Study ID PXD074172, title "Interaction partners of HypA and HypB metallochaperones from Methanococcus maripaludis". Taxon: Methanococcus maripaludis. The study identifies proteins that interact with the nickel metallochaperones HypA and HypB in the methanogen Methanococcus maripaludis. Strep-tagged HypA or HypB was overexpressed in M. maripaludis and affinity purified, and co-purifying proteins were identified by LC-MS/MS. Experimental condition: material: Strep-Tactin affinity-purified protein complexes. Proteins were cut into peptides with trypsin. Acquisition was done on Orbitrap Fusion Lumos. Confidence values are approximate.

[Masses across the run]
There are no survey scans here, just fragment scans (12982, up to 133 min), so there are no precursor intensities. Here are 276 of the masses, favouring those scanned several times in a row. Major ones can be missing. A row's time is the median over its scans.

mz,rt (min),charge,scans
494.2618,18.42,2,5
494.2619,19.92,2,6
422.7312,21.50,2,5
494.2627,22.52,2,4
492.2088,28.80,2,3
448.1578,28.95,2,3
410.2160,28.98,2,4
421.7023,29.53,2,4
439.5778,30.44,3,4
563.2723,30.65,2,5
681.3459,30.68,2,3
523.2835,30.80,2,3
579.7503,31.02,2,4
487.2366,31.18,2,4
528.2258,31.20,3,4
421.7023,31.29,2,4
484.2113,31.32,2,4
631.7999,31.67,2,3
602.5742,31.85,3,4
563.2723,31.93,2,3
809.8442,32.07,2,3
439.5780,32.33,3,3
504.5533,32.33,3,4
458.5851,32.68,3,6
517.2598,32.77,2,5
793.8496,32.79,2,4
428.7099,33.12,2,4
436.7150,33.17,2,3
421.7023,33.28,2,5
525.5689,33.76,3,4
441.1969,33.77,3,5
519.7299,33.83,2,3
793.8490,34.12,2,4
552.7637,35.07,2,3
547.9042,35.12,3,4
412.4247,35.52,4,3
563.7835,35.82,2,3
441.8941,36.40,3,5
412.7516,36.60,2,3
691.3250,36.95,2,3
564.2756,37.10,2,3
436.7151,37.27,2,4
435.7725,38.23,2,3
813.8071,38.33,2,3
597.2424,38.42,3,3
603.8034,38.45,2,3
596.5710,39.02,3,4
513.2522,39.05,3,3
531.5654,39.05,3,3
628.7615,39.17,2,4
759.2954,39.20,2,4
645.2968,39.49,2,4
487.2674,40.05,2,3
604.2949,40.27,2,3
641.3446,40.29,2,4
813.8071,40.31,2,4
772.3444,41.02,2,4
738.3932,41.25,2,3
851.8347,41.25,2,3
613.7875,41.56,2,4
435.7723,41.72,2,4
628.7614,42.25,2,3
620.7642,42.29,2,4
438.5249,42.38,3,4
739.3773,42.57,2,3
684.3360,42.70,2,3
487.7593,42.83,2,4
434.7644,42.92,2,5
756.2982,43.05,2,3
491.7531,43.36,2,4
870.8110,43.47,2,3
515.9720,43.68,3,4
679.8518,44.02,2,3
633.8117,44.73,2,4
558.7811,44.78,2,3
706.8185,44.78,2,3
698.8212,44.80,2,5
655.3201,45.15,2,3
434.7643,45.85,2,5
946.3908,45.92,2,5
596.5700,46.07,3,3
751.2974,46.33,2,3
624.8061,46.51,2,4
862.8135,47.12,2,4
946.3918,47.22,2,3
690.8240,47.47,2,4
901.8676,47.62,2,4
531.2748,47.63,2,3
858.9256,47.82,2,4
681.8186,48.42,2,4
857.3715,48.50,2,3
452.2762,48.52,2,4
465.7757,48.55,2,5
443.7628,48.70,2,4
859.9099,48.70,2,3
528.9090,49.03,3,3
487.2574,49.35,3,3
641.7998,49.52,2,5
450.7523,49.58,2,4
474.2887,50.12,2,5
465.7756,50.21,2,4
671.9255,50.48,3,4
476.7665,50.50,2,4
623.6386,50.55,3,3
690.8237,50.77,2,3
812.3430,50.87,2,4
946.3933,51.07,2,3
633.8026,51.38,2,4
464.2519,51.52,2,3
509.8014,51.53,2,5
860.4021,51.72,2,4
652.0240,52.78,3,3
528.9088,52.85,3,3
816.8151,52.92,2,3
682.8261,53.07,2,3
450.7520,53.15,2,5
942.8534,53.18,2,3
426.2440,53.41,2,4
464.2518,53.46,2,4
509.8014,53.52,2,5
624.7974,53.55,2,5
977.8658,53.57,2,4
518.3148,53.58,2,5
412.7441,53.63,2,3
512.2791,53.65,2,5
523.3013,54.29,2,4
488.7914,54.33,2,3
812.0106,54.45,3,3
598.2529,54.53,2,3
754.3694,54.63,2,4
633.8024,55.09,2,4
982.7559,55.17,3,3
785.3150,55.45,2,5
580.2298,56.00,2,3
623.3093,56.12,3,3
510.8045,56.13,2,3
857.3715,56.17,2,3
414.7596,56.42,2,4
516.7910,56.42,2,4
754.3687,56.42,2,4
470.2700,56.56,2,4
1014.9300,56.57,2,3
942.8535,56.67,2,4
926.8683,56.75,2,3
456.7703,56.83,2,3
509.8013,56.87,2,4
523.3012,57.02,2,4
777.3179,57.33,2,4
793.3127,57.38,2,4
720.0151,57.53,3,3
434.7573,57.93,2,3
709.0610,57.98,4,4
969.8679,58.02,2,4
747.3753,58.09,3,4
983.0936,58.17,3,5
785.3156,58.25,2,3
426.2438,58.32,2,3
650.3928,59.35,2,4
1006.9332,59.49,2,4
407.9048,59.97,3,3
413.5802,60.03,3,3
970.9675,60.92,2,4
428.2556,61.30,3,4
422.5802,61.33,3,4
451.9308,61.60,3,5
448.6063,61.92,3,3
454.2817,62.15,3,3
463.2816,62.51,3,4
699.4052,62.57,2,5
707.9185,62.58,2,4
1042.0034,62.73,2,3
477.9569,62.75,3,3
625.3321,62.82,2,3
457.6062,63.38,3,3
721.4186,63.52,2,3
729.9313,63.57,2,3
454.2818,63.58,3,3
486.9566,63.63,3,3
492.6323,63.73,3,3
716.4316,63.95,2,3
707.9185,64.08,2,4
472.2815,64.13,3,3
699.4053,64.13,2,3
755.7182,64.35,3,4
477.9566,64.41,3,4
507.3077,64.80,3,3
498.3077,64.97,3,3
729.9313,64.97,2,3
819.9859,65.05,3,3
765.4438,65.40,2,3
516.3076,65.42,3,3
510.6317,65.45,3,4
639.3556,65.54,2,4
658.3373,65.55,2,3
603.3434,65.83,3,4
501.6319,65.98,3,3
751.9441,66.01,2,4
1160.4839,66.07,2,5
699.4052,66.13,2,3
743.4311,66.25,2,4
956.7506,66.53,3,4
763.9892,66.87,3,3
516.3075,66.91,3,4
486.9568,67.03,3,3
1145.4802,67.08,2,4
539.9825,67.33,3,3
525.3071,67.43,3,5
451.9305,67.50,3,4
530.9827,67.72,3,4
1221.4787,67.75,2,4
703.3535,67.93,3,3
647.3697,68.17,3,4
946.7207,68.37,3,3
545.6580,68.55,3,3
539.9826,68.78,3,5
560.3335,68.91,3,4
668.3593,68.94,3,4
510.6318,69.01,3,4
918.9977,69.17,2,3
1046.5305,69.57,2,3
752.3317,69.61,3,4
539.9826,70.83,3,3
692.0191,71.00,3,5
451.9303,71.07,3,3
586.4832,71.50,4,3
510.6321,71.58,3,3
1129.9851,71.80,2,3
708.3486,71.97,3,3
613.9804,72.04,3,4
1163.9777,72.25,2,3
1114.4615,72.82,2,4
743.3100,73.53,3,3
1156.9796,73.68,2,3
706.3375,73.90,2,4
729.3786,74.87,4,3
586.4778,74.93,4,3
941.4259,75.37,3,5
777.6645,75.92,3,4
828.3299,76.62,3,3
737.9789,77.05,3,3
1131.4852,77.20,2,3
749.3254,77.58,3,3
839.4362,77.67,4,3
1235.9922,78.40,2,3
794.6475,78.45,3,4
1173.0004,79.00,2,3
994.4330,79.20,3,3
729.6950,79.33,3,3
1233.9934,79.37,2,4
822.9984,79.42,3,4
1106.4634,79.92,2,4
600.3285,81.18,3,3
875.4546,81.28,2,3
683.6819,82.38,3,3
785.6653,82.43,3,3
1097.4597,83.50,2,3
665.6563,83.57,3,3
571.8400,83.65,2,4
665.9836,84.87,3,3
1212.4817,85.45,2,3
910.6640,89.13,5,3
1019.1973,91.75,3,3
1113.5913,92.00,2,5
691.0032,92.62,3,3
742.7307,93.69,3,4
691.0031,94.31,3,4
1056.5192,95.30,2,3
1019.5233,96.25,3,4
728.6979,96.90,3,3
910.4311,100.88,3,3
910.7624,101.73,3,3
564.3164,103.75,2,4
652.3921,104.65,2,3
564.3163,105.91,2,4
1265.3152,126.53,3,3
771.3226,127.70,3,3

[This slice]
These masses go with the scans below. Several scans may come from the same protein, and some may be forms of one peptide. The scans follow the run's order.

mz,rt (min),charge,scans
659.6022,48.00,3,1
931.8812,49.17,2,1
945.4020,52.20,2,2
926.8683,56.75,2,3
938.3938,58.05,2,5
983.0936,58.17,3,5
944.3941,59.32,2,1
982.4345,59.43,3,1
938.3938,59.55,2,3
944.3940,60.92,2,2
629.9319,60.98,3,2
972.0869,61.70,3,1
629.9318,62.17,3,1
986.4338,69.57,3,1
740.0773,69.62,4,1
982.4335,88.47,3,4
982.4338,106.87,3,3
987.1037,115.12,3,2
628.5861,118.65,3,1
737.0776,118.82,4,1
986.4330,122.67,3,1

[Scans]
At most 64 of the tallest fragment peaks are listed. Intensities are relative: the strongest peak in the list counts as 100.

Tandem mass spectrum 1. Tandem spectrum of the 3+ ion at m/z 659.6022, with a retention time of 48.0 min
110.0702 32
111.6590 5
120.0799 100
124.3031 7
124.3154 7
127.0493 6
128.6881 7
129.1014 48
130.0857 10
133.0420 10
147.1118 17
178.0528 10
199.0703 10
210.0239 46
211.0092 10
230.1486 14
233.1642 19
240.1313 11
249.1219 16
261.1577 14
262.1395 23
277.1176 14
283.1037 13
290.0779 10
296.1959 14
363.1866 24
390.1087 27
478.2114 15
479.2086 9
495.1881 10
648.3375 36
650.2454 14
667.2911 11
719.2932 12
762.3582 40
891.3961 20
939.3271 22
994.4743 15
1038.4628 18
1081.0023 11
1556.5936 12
Top candidate: IFC(cam)NDC(cam)EFEGNLDTKD
Match confidence: 0.99
From: Hydrogenase maturation factor HypA (hypA, Q6M0H0)
Peaks accounted for: 120.08 immonium F | 133.04 immonium C(cam) | 233.16 a2 | 261.16 b2 | 262.14 y2 | 363.19 y3 | 478.21 y4 | 650.25 b5 | 762.36 y7 | 891.40 y8 | 939.33 b7 | 1038.46 y9 | 1556.59 y13

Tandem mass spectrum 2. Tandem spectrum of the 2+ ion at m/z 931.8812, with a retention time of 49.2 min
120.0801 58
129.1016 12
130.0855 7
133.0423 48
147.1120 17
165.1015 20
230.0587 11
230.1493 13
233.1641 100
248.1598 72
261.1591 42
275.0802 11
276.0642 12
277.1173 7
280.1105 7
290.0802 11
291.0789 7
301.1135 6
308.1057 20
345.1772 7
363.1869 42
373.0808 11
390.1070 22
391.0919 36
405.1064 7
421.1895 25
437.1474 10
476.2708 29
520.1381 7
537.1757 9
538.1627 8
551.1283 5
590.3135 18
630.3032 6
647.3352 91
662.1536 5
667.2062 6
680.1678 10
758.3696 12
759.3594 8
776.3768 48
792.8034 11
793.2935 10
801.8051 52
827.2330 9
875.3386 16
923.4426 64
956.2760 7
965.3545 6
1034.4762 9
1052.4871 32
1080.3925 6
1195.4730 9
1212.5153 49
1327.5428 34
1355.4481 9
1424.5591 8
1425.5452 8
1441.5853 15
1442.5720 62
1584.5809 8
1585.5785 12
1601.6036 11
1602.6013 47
Top candidate: IFC(cam)N(deam)DC(cam)EFEGNLDTK
Match confidence: 0.99
From: Hydrogenase maturation factor HypA (hypA, Q6M0H0)
Peaks accounted for: 120.08 immonium F | 129.10 y1-H2O | 130.09 y1-NH3 | 133.04 immonium C(cam) | 147.11 y1 | 230.15 y2-H2O | 233.16 a2 | 248.16 y2 | 261.16 b2 | 276.06 int. C(cam)N(deam) | 277.12 int. EF | 280.11 int. FC(cam)-CO | 290.08 int. C(cam)E | 301.11 int. EGN | 308.11 int. FC(cam) | 345.18 y3-H2O | 363.19 y3 | 391.09 int. C(cam)N(deam)D | 405.11 int. DC(cam)E | 421.19 b3 | 437.15 int. C(cam)EF | 476.27 y4 | 538.16 int. FC(cam)N(deam)D | 590.31 y5 | 630.30 y6-NH3 | 647.34 y6 | 758.37 y7-H2O | 776.38 y7 | 792.80 y13-H2O++ | 793.29 y13-NH3++ | 801.81 y13++ | 875.34 y14++ | 923.44 y8 | 1034.48 y9-H2O | 1052.49 y9 | 1212.52 y10 | 1327.54 y11 | 1424.56 y12-H2O | 1425.55 y12-NH3 | 1442.57 y12 | 1584.58 y13-H2O | 1585.58 y13-NH3 | 1602.60 y13

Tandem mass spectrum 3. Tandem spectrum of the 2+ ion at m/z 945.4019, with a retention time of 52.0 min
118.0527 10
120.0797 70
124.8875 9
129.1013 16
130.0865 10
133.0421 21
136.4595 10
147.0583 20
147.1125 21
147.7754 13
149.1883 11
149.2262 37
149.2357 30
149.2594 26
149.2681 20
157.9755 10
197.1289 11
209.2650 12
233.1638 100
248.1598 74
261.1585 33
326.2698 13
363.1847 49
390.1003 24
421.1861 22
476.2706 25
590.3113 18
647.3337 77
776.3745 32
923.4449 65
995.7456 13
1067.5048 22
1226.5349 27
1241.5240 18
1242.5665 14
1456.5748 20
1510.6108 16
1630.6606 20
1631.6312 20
Top candidate: no peptide assigned

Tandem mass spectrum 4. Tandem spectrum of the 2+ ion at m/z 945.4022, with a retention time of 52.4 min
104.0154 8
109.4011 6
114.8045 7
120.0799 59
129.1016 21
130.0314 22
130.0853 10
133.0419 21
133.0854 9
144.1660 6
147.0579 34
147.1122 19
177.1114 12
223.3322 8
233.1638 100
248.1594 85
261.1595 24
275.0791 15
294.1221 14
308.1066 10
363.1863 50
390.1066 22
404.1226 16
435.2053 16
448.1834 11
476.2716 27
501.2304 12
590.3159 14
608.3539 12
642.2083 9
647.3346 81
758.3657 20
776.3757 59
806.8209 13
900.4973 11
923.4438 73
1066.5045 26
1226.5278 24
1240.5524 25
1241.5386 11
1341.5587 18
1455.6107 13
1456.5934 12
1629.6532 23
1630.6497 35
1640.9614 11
Top candidate: not identified

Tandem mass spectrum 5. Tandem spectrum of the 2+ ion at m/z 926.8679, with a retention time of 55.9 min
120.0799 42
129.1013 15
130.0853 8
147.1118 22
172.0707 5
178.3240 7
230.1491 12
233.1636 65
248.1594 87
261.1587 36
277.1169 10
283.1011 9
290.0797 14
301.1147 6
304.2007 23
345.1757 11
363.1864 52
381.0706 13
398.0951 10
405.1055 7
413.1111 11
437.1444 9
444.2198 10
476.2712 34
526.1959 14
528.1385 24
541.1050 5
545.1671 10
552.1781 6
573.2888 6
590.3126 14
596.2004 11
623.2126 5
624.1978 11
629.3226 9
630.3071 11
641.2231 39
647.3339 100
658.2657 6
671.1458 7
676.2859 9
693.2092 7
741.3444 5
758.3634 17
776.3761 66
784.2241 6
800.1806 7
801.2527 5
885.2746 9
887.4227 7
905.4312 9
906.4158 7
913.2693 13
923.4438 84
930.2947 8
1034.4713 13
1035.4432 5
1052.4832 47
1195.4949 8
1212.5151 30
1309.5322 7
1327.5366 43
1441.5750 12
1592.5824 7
Compared with scan 2, the neutral mass is about 10.03 Da lighter. Recurring here: scan 2's y4, y5, y6, y7, y8, y9, y10 and y11. Shifted by that mass: scan 2's y13 to 1592.58.
Top candidate: IFC(triox)NDC(cam)EFEGNLDTK
Match confidence: 0.90
From: Hydrogenase maturation factor HypA (hypA, Q6M0H0)
Peaks accounted for: 120.08 immonium F | 129.10 y1-H2O | 130.09 y1-NH3 | 147.11 y1 | 172.07 int. GN | 230.15 y2-H2O | 233.16 a2 | 248.16 y2 | 261.16 b2 | 277.12 int. EF | 283.10 int. EGN-H2O | 290.08 int. C(cam)E | 301.11 int. EGN | 345.18 y3-H2O | 363.19 y3 | 381.07 int. C(triox)ND | 405.11 int. DC(cam)E | 413.11 int. FC(triox)N | 437.14 int. C(cam)EF | 476.27 y4 | 526.20 b4 | 528.14 int. FC(triox)ND | 552.18 int. DC(cam)EF | 573.29 y5-NH3 | 590.31 y5 | 623.21 b5-H2O | 624.20 b5-NH3 | 629.32 y6-H2O | 630.31 y6-NH3 | 641.22 b5 | 647.33 y6 | 758.36 y7-H2O | 776.38 y7 | 784.22 b6-NH3 | 801.25 b6 | 905.43 y8-H2O | 906.42 y8-NH3 | 913.27 b7-NH3 | 923.44 y8 | 930.29 b7 | 1034.47 y9-H2O | 1052.48 y9 | 1195.49 y10-NH3 | 1212.52 y10 | 1309.53 y11-H2O | 1327.54 y11 | 1441.58 y12 | 1592.58 y13

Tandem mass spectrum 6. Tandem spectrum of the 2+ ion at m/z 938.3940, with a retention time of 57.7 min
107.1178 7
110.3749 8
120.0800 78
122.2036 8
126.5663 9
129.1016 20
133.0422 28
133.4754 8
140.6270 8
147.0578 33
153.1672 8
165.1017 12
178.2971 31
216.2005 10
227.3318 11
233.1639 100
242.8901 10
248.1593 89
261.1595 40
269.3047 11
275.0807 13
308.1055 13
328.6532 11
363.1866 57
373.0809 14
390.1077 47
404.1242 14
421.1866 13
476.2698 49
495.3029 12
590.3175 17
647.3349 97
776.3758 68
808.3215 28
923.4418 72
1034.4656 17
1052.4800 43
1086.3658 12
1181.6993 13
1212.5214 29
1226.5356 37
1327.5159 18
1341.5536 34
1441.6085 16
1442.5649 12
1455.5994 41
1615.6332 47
Top candidate: unassigned

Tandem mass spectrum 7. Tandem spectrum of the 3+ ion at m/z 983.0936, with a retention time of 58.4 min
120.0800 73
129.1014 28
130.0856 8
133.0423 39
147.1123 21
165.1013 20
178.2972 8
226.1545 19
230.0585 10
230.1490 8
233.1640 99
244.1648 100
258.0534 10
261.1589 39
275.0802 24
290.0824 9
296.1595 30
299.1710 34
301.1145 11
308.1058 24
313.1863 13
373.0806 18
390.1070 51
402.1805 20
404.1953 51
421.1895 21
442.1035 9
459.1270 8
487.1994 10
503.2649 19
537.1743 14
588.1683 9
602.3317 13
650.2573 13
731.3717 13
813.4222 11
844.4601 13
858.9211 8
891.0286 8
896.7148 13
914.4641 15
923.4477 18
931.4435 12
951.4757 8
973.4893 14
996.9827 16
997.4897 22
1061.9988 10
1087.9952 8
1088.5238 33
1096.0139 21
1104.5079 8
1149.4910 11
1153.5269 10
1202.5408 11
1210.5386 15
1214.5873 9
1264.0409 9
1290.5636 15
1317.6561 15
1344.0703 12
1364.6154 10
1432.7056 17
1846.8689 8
Top candidate: unassigned

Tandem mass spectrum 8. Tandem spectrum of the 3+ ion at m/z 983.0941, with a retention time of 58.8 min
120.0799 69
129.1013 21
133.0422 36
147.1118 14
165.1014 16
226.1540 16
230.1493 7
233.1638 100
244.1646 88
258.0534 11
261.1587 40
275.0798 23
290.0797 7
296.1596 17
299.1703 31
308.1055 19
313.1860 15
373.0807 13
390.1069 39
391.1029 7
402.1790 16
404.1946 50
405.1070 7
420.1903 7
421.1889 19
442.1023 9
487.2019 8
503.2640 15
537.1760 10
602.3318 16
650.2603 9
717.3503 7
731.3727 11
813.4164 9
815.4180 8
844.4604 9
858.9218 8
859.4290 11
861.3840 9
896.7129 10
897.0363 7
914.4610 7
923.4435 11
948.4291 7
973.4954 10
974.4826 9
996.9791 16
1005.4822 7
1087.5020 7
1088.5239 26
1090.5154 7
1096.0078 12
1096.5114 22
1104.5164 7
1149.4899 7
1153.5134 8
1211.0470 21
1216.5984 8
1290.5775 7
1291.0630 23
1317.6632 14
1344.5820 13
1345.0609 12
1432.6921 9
Top candidate: no reliable match

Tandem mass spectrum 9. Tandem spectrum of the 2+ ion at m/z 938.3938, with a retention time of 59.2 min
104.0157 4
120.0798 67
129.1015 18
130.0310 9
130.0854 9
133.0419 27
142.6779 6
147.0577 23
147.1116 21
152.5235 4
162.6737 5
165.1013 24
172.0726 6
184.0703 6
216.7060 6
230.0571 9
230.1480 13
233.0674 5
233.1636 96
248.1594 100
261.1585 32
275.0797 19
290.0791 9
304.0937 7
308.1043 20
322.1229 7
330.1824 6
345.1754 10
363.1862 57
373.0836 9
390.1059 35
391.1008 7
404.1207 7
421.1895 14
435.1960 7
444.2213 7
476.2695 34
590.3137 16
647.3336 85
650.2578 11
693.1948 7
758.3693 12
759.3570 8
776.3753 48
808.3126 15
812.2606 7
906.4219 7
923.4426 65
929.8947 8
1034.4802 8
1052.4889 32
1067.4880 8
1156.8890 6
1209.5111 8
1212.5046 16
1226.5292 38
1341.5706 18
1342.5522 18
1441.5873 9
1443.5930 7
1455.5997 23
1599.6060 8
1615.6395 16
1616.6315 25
Relative to scan 2, this peptide measures about 13.03 Da heavier. Recurring here: scan 2's y2, y3, y4, y5, y6, y7, y8 and y9. Moved by the same mass, divided by the ion's charge: that scan's y12 to 1455.60, y13 to 1615.64, y13++ to 808.31.
Top candidate: IFC(cam)NDC(pam)EFEGNLDTK
Match confidence: 0.90
From: Hydrogenase maturation factor HypA (hypA, Q6M0H0)
Peaks accounted for: 120.08 immonium F | 129.10 y1-H2O | 130.09 y1-NH3 | 133.04 immonium C(cam) | 147.11 y1 | 172.07 int. GN | 230.15 y2-H2O | 233.16 a2 | 248.16 y2 | 261.16 b2 | 275.08 int. C(cam)N | 290.08 int. DC(pam) | 304.09 int. C(pam)E | 308.10 int. FC(cam) | 345.18 y3-H2O | 363.19 y3 | 390.11 int. C(cam)ND | 404.12 int. NDC(pam) | 421.19 b3 | 476.27 y4 | 590.31 y5 | 647.33 y6 | 650.26 b5 | 758.37 y7-H2O | 776.38 y7 | 808.31 y13++ | 906.42 y8-NH3 | 923.44 y8 | 1034.48 y9-H2O | 1052.49 y9 | 1209.51 y10-NH3 | 1226.53 y10 | 1455.60 y12 | 1615.64 y13 | 1616.63 y13 M+1

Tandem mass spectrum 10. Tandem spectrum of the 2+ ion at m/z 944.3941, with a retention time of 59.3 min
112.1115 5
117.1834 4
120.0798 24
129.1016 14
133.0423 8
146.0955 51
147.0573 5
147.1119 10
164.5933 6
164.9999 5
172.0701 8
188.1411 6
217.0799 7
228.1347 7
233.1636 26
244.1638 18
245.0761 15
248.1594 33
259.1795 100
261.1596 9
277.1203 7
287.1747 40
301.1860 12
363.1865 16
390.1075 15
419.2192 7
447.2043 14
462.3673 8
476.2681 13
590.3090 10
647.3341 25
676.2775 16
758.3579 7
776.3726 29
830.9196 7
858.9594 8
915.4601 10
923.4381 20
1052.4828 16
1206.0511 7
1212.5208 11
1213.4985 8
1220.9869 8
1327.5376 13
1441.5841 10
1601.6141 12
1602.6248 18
Relative to scan 9, this peptide measures about 12.00 Da heavier. Recurring here: scan 9's y2, y3, y4, y5, y6, y7, y8 and y9.
Top candidate: (+26)-IFC(cam)NDC(cam)EFEGNLDTK
Match confidence: 0.85
Next best: other (0.15)
From: Hydrogenase maturation factor HypA (hypA, Q6M0H0)
Peaks accounted for: 112.11 a1 | 120.08 immonium F | 129.10 y1-H2O | 133.04 immonium C(cam) | 147.11 y1 | 172.07 int. GN | 217.08 int. DT | 228.13 int. NL | 248.16 y2 | 259.18 a2 | 287.17 b2 | 363.19 y3 | 390.11 int. C(cam)ND | 447.20 b3 | 476.27 y4 | 590.31 y5 | 647.33 y6 | 676.28 b5 | 758.36 y7-H2O | 776.37 y7 | 923.44 y8 | 1052.48 y9 | 1212.52 y10 | 1327.54 y11 | 1441.58 y12 | 1601.61 y13 | 1602.62 y13 M+1

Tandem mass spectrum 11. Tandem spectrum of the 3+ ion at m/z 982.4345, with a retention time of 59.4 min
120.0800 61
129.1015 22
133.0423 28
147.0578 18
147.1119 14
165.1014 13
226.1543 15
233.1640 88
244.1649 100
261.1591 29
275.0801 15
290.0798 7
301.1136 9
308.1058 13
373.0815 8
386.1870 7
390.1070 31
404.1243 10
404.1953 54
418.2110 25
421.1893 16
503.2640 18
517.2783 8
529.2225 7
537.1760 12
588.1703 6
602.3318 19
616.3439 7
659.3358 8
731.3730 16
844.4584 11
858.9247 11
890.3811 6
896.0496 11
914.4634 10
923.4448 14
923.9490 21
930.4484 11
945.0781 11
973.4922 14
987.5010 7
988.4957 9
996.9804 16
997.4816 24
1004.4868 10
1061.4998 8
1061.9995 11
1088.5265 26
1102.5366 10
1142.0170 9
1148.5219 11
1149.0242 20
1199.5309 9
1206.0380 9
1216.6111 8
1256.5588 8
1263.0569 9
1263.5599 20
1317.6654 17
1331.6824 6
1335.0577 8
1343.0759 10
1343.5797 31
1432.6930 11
Against scan 9, this peptide measures about 1069.51 Da heavier. Shared peaks include that scan's b2, b3 and y1. Moved by the same mass, divided by the ion's charge: that scan's y2 to 1317.67 (y11 here), y3 to 1432.69 (y12 here), y13++ to 1343.08 (y22++ here).
Top candidate: IFC(cam)NDC(pam)EFEGNLDTKDELEVVC(cam)PK
Match confidence: 0.90
From: Hydrogenase maturation factor HypA (hypA, Q6M0H0)
Peaks accounted for: 120.08 immonium F | 129.10 y1-H2O | 133.04 immonium C(cam) | 147.11 y1 | 226.15 y2-H2O | 233.16 a2 | 244.16 y2 | 261.16 b2 | 275.08 int. C(cam)N | 290.08 int. DC(pam) | 301.11 int. EGN | 308.11 int. FC(cam) | 386.19 y3-H2O | 390.11 int. C(cam)ND | 404.12 int. NDC(pam) | 404.20 y3 | 421.19 b3 | 503.26 y4 | 537.18 int. FC(cam)ND | 602.33 y5 | 659.34 y11++ | 731.37 y6 | 844.46 y7 | 858.92 y15++ | 923.44 y16++ | 923.95 y16++ M+1 | 973.49 y8 | 996.98 y17++ | 997.48 y17++ M+1 | 1061.50 y18++ | 1062.00 y18++ M+1 | 1088.53 y9 | 1148.52 y19++ | 1149.02 y19++ M+1 | 1206.04 y20++ | 1216.61 y10 | 1263.06 y21++ | 1263.56 y21++ M+1 | 1317.67 y11 | 1343.08 y22++ | 1343.58 y22++ M+1 | 1432.69 y12

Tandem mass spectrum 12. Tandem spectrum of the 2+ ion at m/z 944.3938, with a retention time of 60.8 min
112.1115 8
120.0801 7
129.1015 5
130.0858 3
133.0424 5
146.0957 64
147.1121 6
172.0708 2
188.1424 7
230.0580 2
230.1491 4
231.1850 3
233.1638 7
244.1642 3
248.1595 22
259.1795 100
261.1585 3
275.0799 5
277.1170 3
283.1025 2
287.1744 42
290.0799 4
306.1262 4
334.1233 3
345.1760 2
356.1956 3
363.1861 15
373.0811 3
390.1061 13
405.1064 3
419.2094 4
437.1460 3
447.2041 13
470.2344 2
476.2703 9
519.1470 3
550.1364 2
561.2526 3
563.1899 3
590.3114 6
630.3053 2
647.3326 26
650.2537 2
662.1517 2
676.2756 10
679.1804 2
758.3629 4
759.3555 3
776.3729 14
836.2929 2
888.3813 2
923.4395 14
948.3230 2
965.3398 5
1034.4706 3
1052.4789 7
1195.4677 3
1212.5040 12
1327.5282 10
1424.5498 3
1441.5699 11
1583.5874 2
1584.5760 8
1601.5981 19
The same precursor as scan 10. Shared peaks include that scan's y6, y7, y8, y9, y10, y11, y12 and y13.
Top candidate: (+26)-IFC(cam)NDC(cam)EFEGNLDTK
Match confidence: 0.75
Next best: other (0.25)
From: Hydrogenase maturation factor HypA (hypA, Q6M0H0), if the peptide is right
Peaks accounted for: 112.11 a1 | 120.08 immonium F | 129.10 y1-H2O | 130.09 y1-NH3 | 133.04 immonium C(cam) | 147.11 y1 | 172.07 int. GN | 230.15 y2-H2O | 248.16 y2 | 259.18 a2 | 275.08 int. C(cam)N | 277.12 int. EF | 287.17 b2 | 290.08 int. C(cam)E | 345.18 y3-H2O | 363.19 y3 | 390.11 int. C(cam)ND | 405.11 int. DC(cam)E | 419.21 a3 | 437.15 int. C(cam)EF | 447.20 b3 | 476.27 y4 | 519.15 int. NDC(cam)E | 550.14 int. C(cam)NDC(cam) | 561.25 b4 | 590.31 y5 | 630.31 y6-NH3 | 647.33 y6 | 676.28 b5 | 758.36 y7-H2O | 759.36 y7-NH3 | 776.37 y7 | 836.29 b6 | 923.44 y8 | 948.32 b7-NH3 | 965.34 b7 | 1034.47 y9-H2O | 1052.48 y9 | 1195.47 y10-NH3 | 1212.50 y10 | 1327.53 y11 | 1424.55 y12-NH3 | 1441.57 y12 | 1583.59 y13-H2O | 1584.58 y13-NH3 | 1601.60 y13

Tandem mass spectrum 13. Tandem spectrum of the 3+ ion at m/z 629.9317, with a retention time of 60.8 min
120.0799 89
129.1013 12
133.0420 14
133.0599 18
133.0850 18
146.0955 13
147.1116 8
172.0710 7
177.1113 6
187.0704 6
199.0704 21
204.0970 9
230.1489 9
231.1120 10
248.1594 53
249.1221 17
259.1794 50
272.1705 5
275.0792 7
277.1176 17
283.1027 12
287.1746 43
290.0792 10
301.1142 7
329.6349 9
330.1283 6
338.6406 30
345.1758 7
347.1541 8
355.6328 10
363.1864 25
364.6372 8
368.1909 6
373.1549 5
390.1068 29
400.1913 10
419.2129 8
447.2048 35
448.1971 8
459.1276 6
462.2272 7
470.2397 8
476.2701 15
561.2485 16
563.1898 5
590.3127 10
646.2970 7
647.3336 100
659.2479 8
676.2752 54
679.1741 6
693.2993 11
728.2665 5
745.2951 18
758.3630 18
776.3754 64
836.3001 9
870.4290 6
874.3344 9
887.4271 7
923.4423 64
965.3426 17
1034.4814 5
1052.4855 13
The same neutral mass as scan 10, at another charge, but 2 min later. Shared peaks include that scan's y2, y3, y4, y5, y6, y7, y8 and y9.
Top candidate: (+26)-IFC(cam)NDC(cam)EFEGNLDTK
Match confidence: 0.85
Next best: other (0.15)
From: Hydrogenase maturation factor HypA (hypA, Q6M0H0)
Peaks accounted for: 120.08 immonium F | 129.10 y1-H2O | 133.04 immonium C(cam) | 147.11 y1 | 172.07 int. GN | 187.07 int. EG | 230.15 y2-H2O | 248.16 y2 | 249.12 int. EF-CO | 259.18 a2 | 275.08 int. C(cam)N | 277.12 int. EF | 283.10 int. EGN-H2O | 287.17 b2 | 290.08 int. C(cam)E | 301.11 int. EGN | 345.18 y3-H2O | 363.19 y3 | 390.11 int. C(cam)ND | 419.21 a3 | 447.20 b3 | 462.23 y8++ | 476.27 y4 | 561.25 b4 | 590.31 y5 | 647.33 y6 | 659.25 b5-NH3 | 676.28 b5 | 758.36 y7-H2O | 776.38 y7 | 836.30 b6 | 923.44 y8 | 965.34 b7 | 1034.48 y9-H2O | 1052.49 y9

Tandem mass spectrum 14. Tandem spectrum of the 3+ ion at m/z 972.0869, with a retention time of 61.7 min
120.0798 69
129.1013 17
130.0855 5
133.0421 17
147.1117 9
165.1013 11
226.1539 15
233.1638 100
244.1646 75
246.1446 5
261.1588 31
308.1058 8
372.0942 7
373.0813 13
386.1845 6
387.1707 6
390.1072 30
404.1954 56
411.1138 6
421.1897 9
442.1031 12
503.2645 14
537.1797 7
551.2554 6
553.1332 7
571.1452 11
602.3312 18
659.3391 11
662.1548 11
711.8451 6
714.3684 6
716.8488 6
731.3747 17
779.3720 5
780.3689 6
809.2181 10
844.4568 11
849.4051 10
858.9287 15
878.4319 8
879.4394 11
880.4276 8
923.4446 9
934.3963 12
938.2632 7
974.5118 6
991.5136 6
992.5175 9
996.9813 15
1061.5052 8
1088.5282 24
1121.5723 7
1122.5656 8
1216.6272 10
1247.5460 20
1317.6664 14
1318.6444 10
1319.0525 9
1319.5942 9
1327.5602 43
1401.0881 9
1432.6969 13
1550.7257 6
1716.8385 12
Relative to scan 11, this peptide measures about 31.04 Da lighter. The peaks in common include that scan's y10, y11, y11++, y12, y15++, y16++, y17++ and y18++. Shifted by that mass, divided by the ion's charge: scan 11's y21++ to 1247.55, y22++ to 1327.56.
Top candidate: IFC(cam)N(-nh3)DC(cam)EFEGNLDTKDELEVVC(cam)PK
Match confidence: 0.75
Next best: other (0.25)
From: Hydrogenase maturation factor HypA (hypA, Q6M0H0), if the peptide is right
Peaks accounted for: 120.08 immonium F | 129.10 y1-H2O | 130.09 y1-NH3 | 133.04 immonium C(cam) | 147.11 y1 | 226.15 y2-H2O | 233.16 a2 | 244.16 y2 | 261.16 b2 | 308.11 int. FC(cam) | 373.08 int. C(cam)N(-nh3)D | 386.18 y3-H2O | 387.17 y3-NH3 | 404.20 y3 | 421.19 b3 | 503.26 y4 | 602.33 y5 | 659.34 y11++ | 716.85 y12++ | 731.37 y6 | 844.46 y7 | 858.93 y15++ | 923.44 y16++ | 934.40 y23+++ | 996.98 y17++ | 1061.51 y18++ | 1088.53 y9 | 1216.63 y10 | 1247.55 y21++ | 1317.67 y11 | 1319.05 y22-NH3++ | 1327.56 y22++ | 1401.09 y23++ | 1432.70 y12 | 1716.84 y15

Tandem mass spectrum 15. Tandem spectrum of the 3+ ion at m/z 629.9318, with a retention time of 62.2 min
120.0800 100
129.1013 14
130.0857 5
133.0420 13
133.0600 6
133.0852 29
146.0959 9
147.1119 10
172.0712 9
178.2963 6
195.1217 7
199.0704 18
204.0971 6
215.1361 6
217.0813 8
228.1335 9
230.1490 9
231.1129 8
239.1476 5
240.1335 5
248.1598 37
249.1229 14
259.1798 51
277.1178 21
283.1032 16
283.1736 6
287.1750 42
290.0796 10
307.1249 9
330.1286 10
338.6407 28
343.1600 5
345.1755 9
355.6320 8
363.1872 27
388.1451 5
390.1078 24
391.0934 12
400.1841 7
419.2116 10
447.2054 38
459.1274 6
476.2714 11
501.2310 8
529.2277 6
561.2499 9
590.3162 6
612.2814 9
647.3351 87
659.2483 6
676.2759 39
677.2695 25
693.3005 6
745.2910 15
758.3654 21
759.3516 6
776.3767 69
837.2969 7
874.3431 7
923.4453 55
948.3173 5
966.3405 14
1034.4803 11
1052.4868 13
The same neutral mass as scan 10, at another charge, but 3 min later. Recurring here: scan 10's y2, y3, y4, y5, y6, y7, y8 and y9.
Top candidate: (+26)-IFC(cam)NDC(cam)EFEGNLDTK
Match confidence: 0.85
Next best: other (0.15)
From: Hydrogenase maturation factor HypA (hypA, Q6M0H0)
Peaks accounted for: 120.08 immonium F | 129.10 y1-H2O | 130.09 y1-NH3 | 133.04 immonium C(cam) | 147.11 y1 | 172.07 int. GN | 199.07 int. DT-H2O | 217.08 int. DT | 228.13 int. NL | 230.15 y2-H2O | 248.16 y2 | 249.12 int. EF-CO | 259.18 a2 | 277.12 int. EF | 287.18 b2 | 290.08 int. C(cam)E | 343.16 int. NLD | 345.18 y3-H2O | 363.19 y3 | 390.11 int. C(cam)ND | 400.18 int. GNLD | 419.21 a3 | 447.21 b3 | 476.27 y4 | 561.25 b4 | 590.32 y5 | 647.34 y6 | 659.25 b5-NH3 | 676.28 b5 | 758.37 y7-H2O | 759.35 y7-NH3 | 776.38 y7 | 923.45 y8 | 948.32 b7-NH3 | 1034.48 y9-H2O | 1052.49 y9

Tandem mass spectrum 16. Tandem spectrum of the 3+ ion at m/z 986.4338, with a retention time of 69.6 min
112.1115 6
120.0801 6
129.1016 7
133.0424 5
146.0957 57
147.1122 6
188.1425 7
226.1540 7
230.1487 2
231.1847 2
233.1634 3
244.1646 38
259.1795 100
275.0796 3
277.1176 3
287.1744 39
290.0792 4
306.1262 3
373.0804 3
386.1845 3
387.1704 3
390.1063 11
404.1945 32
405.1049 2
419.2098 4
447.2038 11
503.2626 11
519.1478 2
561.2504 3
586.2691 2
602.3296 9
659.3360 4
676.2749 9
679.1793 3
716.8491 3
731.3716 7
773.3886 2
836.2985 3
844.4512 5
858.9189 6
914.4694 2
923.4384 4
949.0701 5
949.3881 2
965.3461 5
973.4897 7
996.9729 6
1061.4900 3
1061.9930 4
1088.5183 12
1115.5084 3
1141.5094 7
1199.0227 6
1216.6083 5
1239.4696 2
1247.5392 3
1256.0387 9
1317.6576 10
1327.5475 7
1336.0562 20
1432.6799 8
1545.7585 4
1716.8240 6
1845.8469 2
Compared with scan 10, the neutral mass is about 1069.51 Da heavier. Recurring here: that scan's b2, b3, b5 and y1. Shifted by that mass: that scan's y2 to 1317.66 (y11 here), y3 to 1432.68 (y12 here), y4 to 1545.76 (y13 here), y6 to 1716.82 (y15 here), y7 to 1845.85 (y16 here).
Top candidate: (+26)-IFC(cam)NDC(cam)EFEGNLDTKDELEVVC(cam)PK
Match confidence: 0.85
Next best: other (0.15)
From: Hydrogenase maturation factor HypA (hypA, Q6M0H0)
Peaks accounted for: 112.11 a1 | 120.08 immonium F | 129.10 y1-H2O | 133.04 immonium C(cam) | 147.11 y1 | 226.15 y2-H2O | 230.15 int. TK | 244.16 y2 | 259.18 a2 | 275.08 int. C(cam)N | 277.12 int. EF | 287.17 b2 | 290.08 int. C(cam)E | 386.18 y3-H2O | 387.17 y3-NH3 | 390.11 int. C(cam)ND | 404.19 y3 | 405.10 int. DC(cam)E | 419.21 a3 | 447.20 b3 | 503.26 y4 | 519.15 int. NDC(cam)E | 561.25 b4 | 602.33 y5 | 659.34 y11++ | 676.27 b5 | 716.85 y12++ | 731.37 y6 | 773.39 y13++ | 836.30 b6 | 844.45 y7 | 858.92 y15++ | 923.44 y16++ | 965.35 b7 | 973.49 y8 | 996.97 y17++ | 1061.49 y18++ | 1061.99 y18++ M+1 | 1088.52 y9 | 1141.51 y19++ | 1199.02 y20++ | 1216.61 y10 | 1247.54 y21-NH3++ | 1256.04 y21++ | 1317.66 y11 | 1327.55 y22-NH3++ | 1336.06 y22++ | 1432.68 y12 | 1545.76 y13 | 1716.82 y15 | 1845.85 y16

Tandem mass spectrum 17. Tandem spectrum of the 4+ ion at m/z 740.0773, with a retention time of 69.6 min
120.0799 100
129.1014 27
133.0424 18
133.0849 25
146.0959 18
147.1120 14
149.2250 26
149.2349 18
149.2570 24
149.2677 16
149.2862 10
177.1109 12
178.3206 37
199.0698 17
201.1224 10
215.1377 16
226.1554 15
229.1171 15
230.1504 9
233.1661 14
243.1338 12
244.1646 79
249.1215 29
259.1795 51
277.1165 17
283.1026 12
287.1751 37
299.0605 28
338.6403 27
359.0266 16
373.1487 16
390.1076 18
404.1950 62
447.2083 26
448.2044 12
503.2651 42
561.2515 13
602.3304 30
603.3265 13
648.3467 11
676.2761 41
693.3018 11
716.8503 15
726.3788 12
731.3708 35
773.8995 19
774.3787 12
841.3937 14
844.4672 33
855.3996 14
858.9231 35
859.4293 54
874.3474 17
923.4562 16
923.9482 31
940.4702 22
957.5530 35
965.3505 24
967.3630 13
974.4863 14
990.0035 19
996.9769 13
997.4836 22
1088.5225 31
The same neutral mass as scan 16, at another charge and at about the same time. Recurring here: scan 16's y5, y6, y7, y9, y12++, y15++, y16++ and y17++.
Top candidate: (+26)-IFC(cam)NDC(cam)EFEGNLDTKDELEVVC(cam)PK
Match confidence: 0.90
From: Hydrogenase maturation factor HypA (hypA, Q6M0H0)
Peaks accounted for: 120.08 immonium F | 129.10 y1-H2O | 133.04 immonium C(cam) | 147.11 y1 | 201.12 int. LD-CO | 215.14 int. EL-CO | 226.16 y2-H2O | 229.12 int. LD | 230.15 int. TK | 243.13 int. EL | 244.16 y2 | 249.12 int. EF-CO | 259.18 a2 | 277.12 int. EF | 287.18 b2 | 390.11 int. C(cam)ND | 404.20 y3 | 447.21 b3 | 503.27 y4 | 561.25 b4 | 602.33 y5 | 676.28 b5 | 716.85 y12++ | 731.37 y6 | 844.47 y7 | 858.92 y15++ | 859.43 y15++ M+1 | 923.46 y16++ | 965.35 b7 | 996.98 y17++ | 997.48 y17++ M+1 | 1088.52 y9

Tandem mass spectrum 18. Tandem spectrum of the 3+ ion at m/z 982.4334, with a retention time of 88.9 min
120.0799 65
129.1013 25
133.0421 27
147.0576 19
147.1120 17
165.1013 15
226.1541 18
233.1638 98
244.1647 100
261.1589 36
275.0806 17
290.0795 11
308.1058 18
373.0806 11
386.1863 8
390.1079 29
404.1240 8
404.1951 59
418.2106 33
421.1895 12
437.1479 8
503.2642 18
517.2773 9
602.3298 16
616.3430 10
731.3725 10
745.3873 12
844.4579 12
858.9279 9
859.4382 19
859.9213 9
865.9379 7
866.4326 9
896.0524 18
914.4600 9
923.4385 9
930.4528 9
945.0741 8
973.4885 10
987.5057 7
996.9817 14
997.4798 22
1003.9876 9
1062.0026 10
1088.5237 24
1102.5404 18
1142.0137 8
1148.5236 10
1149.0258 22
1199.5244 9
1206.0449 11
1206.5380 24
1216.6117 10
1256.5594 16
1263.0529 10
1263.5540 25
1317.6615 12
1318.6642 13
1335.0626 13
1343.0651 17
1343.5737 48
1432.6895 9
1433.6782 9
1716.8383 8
Same precursor as scan 11, but 29 min later. Shared peaks include scan 11's y12, y15++, y16++, y17++, y19++, y20++, y21++ and y22++.
Top candidate: IFC(cam)NDC(pam)EFEGNLDTKDELEVVC(cam)PK
Match confidence: 0.75
Next best: other (0.25)
From: Hydrogenase maturation factor HypA (hypA, Q6M0H0), if the peptide is right
Peaks accounted for: 120.08 immonium F | 129.10 y1-H2O | 133.04 immonium C(cam) | 147.11 y1 | 226.15 y2-H2O | 233.16 a2 | 244.16 y2 | 261.16 b2 | 275.08 int. C(cam)N | 290.08 int. DC(pam) | 308.11 int. FC(cam) | 386.19 y3-H2O | 390.11 int. C(cam)ND | 404.12 int. NDC(pam) | 404.20 y3 | 421.19 b3 | 503.26 y4 | 602.33 y5 | 731.37 y6 | 844.46 y7 | 858.93 y15++ | 923.44 y16++ | 973.49 y8 | 996.98 y17++ | 997.48 y17++ M+1 | 1088.52 y9 | 1148.52 y19++ | 1149.03 y19++ M+1 | 1206.04 y20++ | 1206.54 y20++ M+1 | 1216.61 y10 | 1263.05 y21++ | 1263.55 y21++ M+1 | 1317.66 y11 | 1318.66 y11 M+1 | 1343.07 y22++ | 1343.57 y22++ M+1 | 1432.69 y12 | 1716.84 y15

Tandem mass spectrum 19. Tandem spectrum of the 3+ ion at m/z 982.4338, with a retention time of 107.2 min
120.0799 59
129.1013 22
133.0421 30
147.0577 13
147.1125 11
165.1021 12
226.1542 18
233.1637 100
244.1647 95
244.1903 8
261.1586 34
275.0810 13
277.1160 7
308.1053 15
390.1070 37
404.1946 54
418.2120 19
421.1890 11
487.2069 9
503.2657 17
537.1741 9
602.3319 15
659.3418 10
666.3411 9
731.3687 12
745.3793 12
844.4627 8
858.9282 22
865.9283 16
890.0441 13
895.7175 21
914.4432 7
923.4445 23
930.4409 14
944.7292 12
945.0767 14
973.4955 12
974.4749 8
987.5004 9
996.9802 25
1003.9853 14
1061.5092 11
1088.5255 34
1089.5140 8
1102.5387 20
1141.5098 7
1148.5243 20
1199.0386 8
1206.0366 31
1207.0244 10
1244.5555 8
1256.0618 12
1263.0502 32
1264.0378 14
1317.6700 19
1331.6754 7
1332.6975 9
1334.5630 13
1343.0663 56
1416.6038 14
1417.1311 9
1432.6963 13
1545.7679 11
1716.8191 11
Top candidate: unassigned

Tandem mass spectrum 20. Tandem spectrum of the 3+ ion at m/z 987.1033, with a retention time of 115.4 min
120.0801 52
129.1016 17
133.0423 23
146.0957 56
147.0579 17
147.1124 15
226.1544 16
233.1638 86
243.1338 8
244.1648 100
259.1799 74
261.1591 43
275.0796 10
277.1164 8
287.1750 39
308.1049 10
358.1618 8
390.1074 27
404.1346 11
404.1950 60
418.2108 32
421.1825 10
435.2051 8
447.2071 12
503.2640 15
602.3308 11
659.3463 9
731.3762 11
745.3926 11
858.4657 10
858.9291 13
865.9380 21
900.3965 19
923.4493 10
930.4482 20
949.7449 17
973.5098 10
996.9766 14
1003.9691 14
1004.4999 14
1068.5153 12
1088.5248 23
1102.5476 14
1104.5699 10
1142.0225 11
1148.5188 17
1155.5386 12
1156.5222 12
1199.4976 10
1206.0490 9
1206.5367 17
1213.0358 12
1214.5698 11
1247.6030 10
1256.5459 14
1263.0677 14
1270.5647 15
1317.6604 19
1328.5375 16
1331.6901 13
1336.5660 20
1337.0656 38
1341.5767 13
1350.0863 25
Top candidate: unidentified

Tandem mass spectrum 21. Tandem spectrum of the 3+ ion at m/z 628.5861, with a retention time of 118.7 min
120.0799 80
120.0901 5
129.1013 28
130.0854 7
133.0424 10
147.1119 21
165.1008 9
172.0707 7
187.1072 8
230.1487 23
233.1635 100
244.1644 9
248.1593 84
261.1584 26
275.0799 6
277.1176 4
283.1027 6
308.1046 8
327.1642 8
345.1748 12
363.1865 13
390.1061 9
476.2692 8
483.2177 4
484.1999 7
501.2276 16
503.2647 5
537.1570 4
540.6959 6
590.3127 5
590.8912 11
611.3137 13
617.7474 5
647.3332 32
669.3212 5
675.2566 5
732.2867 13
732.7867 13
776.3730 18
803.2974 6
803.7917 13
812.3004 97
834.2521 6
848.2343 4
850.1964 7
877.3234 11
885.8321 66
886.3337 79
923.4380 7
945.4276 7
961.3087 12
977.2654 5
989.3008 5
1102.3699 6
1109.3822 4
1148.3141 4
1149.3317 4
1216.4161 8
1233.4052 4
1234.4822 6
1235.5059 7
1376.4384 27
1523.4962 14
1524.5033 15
Compared with scan 13, this peptide measures about 4.04 Da lighter. The peaks in common include scan 13's y1, y2, y3, y4, y5, y6, y7 and y8. Shifted by that mass: scan 13's b7 to 961.31.
Top candidate: IFC(cam)NDC(cam)EFEGNLDTK and a sodium ion in place of a proton (+21.982 Da), position not fixed by the fragments
Match confidence: 0.90
From: Hydrogenase maturation factor HypA (hypA, Q6M0H0)
Peaks accounted for: 120.08 immonium F | 129.10 y1-H2O | 130.09 y1-NH3 | 133.04 immonium C(cam) | 147.11 y1 | 172.07 int. GN | 230.15 y2-H2O | 233.16 a2 | 248.16 y2 | 261.16 b2 | 275.08 int. C(cam)N | 277.12 int. FE | 308.10 int. FC(cam) | 345.17 y3-H2O | 363.19 y3 | 390.11 int. C(cam)ND | 476.27 y4 | 590.31 y5 | 590.89 y14+++ | 617.75 y10++ | 647.33 y6 | 675.26 y11++ | 732.29 y12++ | 732.79 y12++ M+1 | 776.37 y7 | 803.30 y13-H2O++ | 803.79 y13-NH3++ | 812.30 y13++ | 877.32 y14-NH3++ | 885.83 y14++ | 886.33 y14++ M+1 | 923.44 y8 | 961.31 b7 | 1234.48 y10

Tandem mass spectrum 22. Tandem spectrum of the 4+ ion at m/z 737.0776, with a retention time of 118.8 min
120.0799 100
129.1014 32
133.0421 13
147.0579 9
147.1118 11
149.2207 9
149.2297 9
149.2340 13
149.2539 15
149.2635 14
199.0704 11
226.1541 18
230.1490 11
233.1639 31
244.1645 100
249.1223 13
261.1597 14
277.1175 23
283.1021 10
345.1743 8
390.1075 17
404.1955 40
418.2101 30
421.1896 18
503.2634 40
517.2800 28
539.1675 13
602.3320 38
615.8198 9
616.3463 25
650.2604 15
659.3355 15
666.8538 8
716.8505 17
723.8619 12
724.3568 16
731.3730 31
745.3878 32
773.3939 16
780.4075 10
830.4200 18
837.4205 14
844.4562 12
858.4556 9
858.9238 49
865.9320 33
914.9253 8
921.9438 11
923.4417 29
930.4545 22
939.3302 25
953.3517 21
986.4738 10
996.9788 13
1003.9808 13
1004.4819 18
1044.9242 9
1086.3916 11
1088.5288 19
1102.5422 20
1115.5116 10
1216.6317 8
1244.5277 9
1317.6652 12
The same neutral mass as scan 11, at another charge, but 59 min later. A modification may sit on another residue here, which would move the fragments between the two sites. The peaks in common include scan 11's b2, b3, y1 and y2.
Top candidate: IFC(cam)NDC(cam)EFEGNLDTKDELEVVC(pam)PK
Match confidence: 0.90
From: Hydrogenase maturation factor HypA (hypA, Q6M0H0)
Peaks accounted for: 120.08 immonium F | 129.10 y1-H2O | 133.04 immonium C(cam) | 147.11 y1 | 226.15 y2-H2O | 230.15 int. TK | 233.16 a2 | 244.16 y2 | 249.12 int. EF-CO | 261.16 b2 | 277.12 int. EF | 345.17 int. DTK | 390.11 int. C(cam)ND | 418.21 y3 | 421.19 b3 | 517.28 y4 | 615.82 y10++ | 616.35 y5 | 650.26 b5 | 723.86 y12++ | 724.36 y12++ M+1 | 745.39 y6 | 780.41 y13++ | 837.42 y14++ | 865.93 y15++ | 921.94 y16-NH3++ | 930.45 y16++ | 939.33 b7 | 1003.98 y17++ | 1004.48 y17++ M+1 | 1086.39 b8 | 1102.54 y9

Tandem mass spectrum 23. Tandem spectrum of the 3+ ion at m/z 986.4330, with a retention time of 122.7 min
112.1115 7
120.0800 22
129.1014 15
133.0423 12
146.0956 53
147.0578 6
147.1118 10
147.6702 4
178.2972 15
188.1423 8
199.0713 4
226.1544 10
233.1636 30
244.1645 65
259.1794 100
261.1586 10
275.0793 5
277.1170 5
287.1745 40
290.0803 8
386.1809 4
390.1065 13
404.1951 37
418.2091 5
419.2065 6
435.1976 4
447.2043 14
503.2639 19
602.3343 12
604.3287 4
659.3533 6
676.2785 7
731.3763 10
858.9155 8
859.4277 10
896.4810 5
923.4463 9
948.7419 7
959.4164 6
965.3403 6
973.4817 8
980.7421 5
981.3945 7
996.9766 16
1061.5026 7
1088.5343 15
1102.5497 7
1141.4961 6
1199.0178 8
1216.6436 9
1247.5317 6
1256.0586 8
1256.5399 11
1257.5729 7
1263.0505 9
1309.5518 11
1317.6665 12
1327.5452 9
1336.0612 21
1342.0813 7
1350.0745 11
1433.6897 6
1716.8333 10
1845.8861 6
Same precursor as scan 16, but 53 min later. Shared peaks include that scan's y15++, y16, y16++, y17++, y18++, y20++, y21++ and y22++.
Top candidate: (+26)-IFC(cam)NDC(cam)EFEGNLDTKDELEVVC(cam)PK
Match confidence: 0.80
Next best: other (0.20)
From: Hydrogenase maturation factor HypA (hypA, Q6M0H0), if the peptide is right
Peaks accounted for: 112.11 a1 | 120.08 immonium F | 129.10 y1-H2O | 133.04 immonium C(cam) | 147.11 y1 | 226.15 y2-H2O | 244.16 y2 | 259.18 a2 | 275.08 int. C(cam)N | 277.12 int. EF | 287.17 b2 | 290.08 int. C(cam)E | 390.11 int. C(cam)ND | 404.20 y3 | 419.21 a3 | 447.20 b3 | 503.26 y4 | 602.33 y5 | 676.28 b5 | 731.38 y6 | 858.92 y15++ | 923.45 y16++ | 965.34 b7 | 996.98 y17++ | 1061.50 y18++ | 1088.53 y9 | 1199.02 y20++ | 1216.64 y10 | 1247.53 y21-NH3++ | 1256.06 y21++ | 1317.67 y11 | 1327.55 y22-NH3++ | 1336.06 y22++ | 1716.83 y15 | 1845.89 y16

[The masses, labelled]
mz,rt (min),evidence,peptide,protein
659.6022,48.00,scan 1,IFC(cam)NDC(cam)EFEGNLDTKD,hypA
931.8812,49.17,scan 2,IFC(cam)N(deam)DC(cam)EFEGNLDTK,hypA
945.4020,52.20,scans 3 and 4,unknown,-
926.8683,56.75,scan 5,IFC(triox)NDC(cam)EFEGNLDTK,hypA
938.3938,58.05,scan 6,unknown,-
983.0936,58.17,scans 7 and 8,unknown,-
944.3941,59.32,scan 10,(+26)-IFC(cam)NDC(cam)EFEGNLDTK,hypA
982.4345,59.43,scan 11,IFC(cam)NDC(pam)EFEGNLDTKDELEVVC(cam)PK,hypA
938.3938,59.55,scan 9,IFC(cam)NDC(pam)EFEGNLDTK,hypA
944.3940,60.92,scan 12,(+26)-IFC(cam)NDC(cam)EFEGNLDTK (uncertain),"hypA, if the peptide is right"
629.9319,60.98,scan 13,(+26)-IFC(cam)NDC(cam)EFEGNLDTK,hypA
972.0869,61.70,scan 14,IFC(cam)N(-nh3)DC(cam)EFEGNLDTKDELEVVC(cam)PK (uncertain),"hypA, if the peptide is right"
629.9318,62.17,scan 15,(+26)-IFC(cam)NDC(cam)EFEGNLDTK,hypA
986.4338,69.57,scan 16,(+26)-IFC(cam)NDC(cam)EFEGNLDTKDELEVVC(cam)PK,hypA
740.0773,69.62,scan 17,(+26)-IFC(cam)NDC(cam)EFEGNLDTKDELEVVC(cam)PK,hypA
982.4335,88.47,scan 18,IFC(cam)NDC(pam)EFEGNLDTKDELEVVC(cam)PK (uncertain),"hypA, if the peptide is right"
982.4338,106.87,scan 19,unknown,-
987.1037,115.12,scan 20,unknown,-
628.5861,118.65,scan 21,IFC(cam)NDC(cam)EFEGNLDTK + a sodium ion in place of a proton (+21.982 Da) (site open),hypA
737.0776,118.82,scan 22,IFC(cam)NDC(cam)EFEGNLDTKDELEVVC(pam)PK,hypA
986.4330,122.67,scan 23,(+26)-IFC(cam)NDC(cam)EFEGNLDTKDELEVVC(cam)PK (uncertain),"hypA, if the peptide is right"

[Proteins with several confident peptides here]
- Scans 1, 2, 5, 9, 10, 11, 13, 15, 16, 17, 21 and 22: 3 peptides of Hydrogenase maturation factor HypA (hypA, Q6M0H0). These scans cover residues 76-99 of its 126 residues. Scans 12, 14, 18 and 23 may belong here too.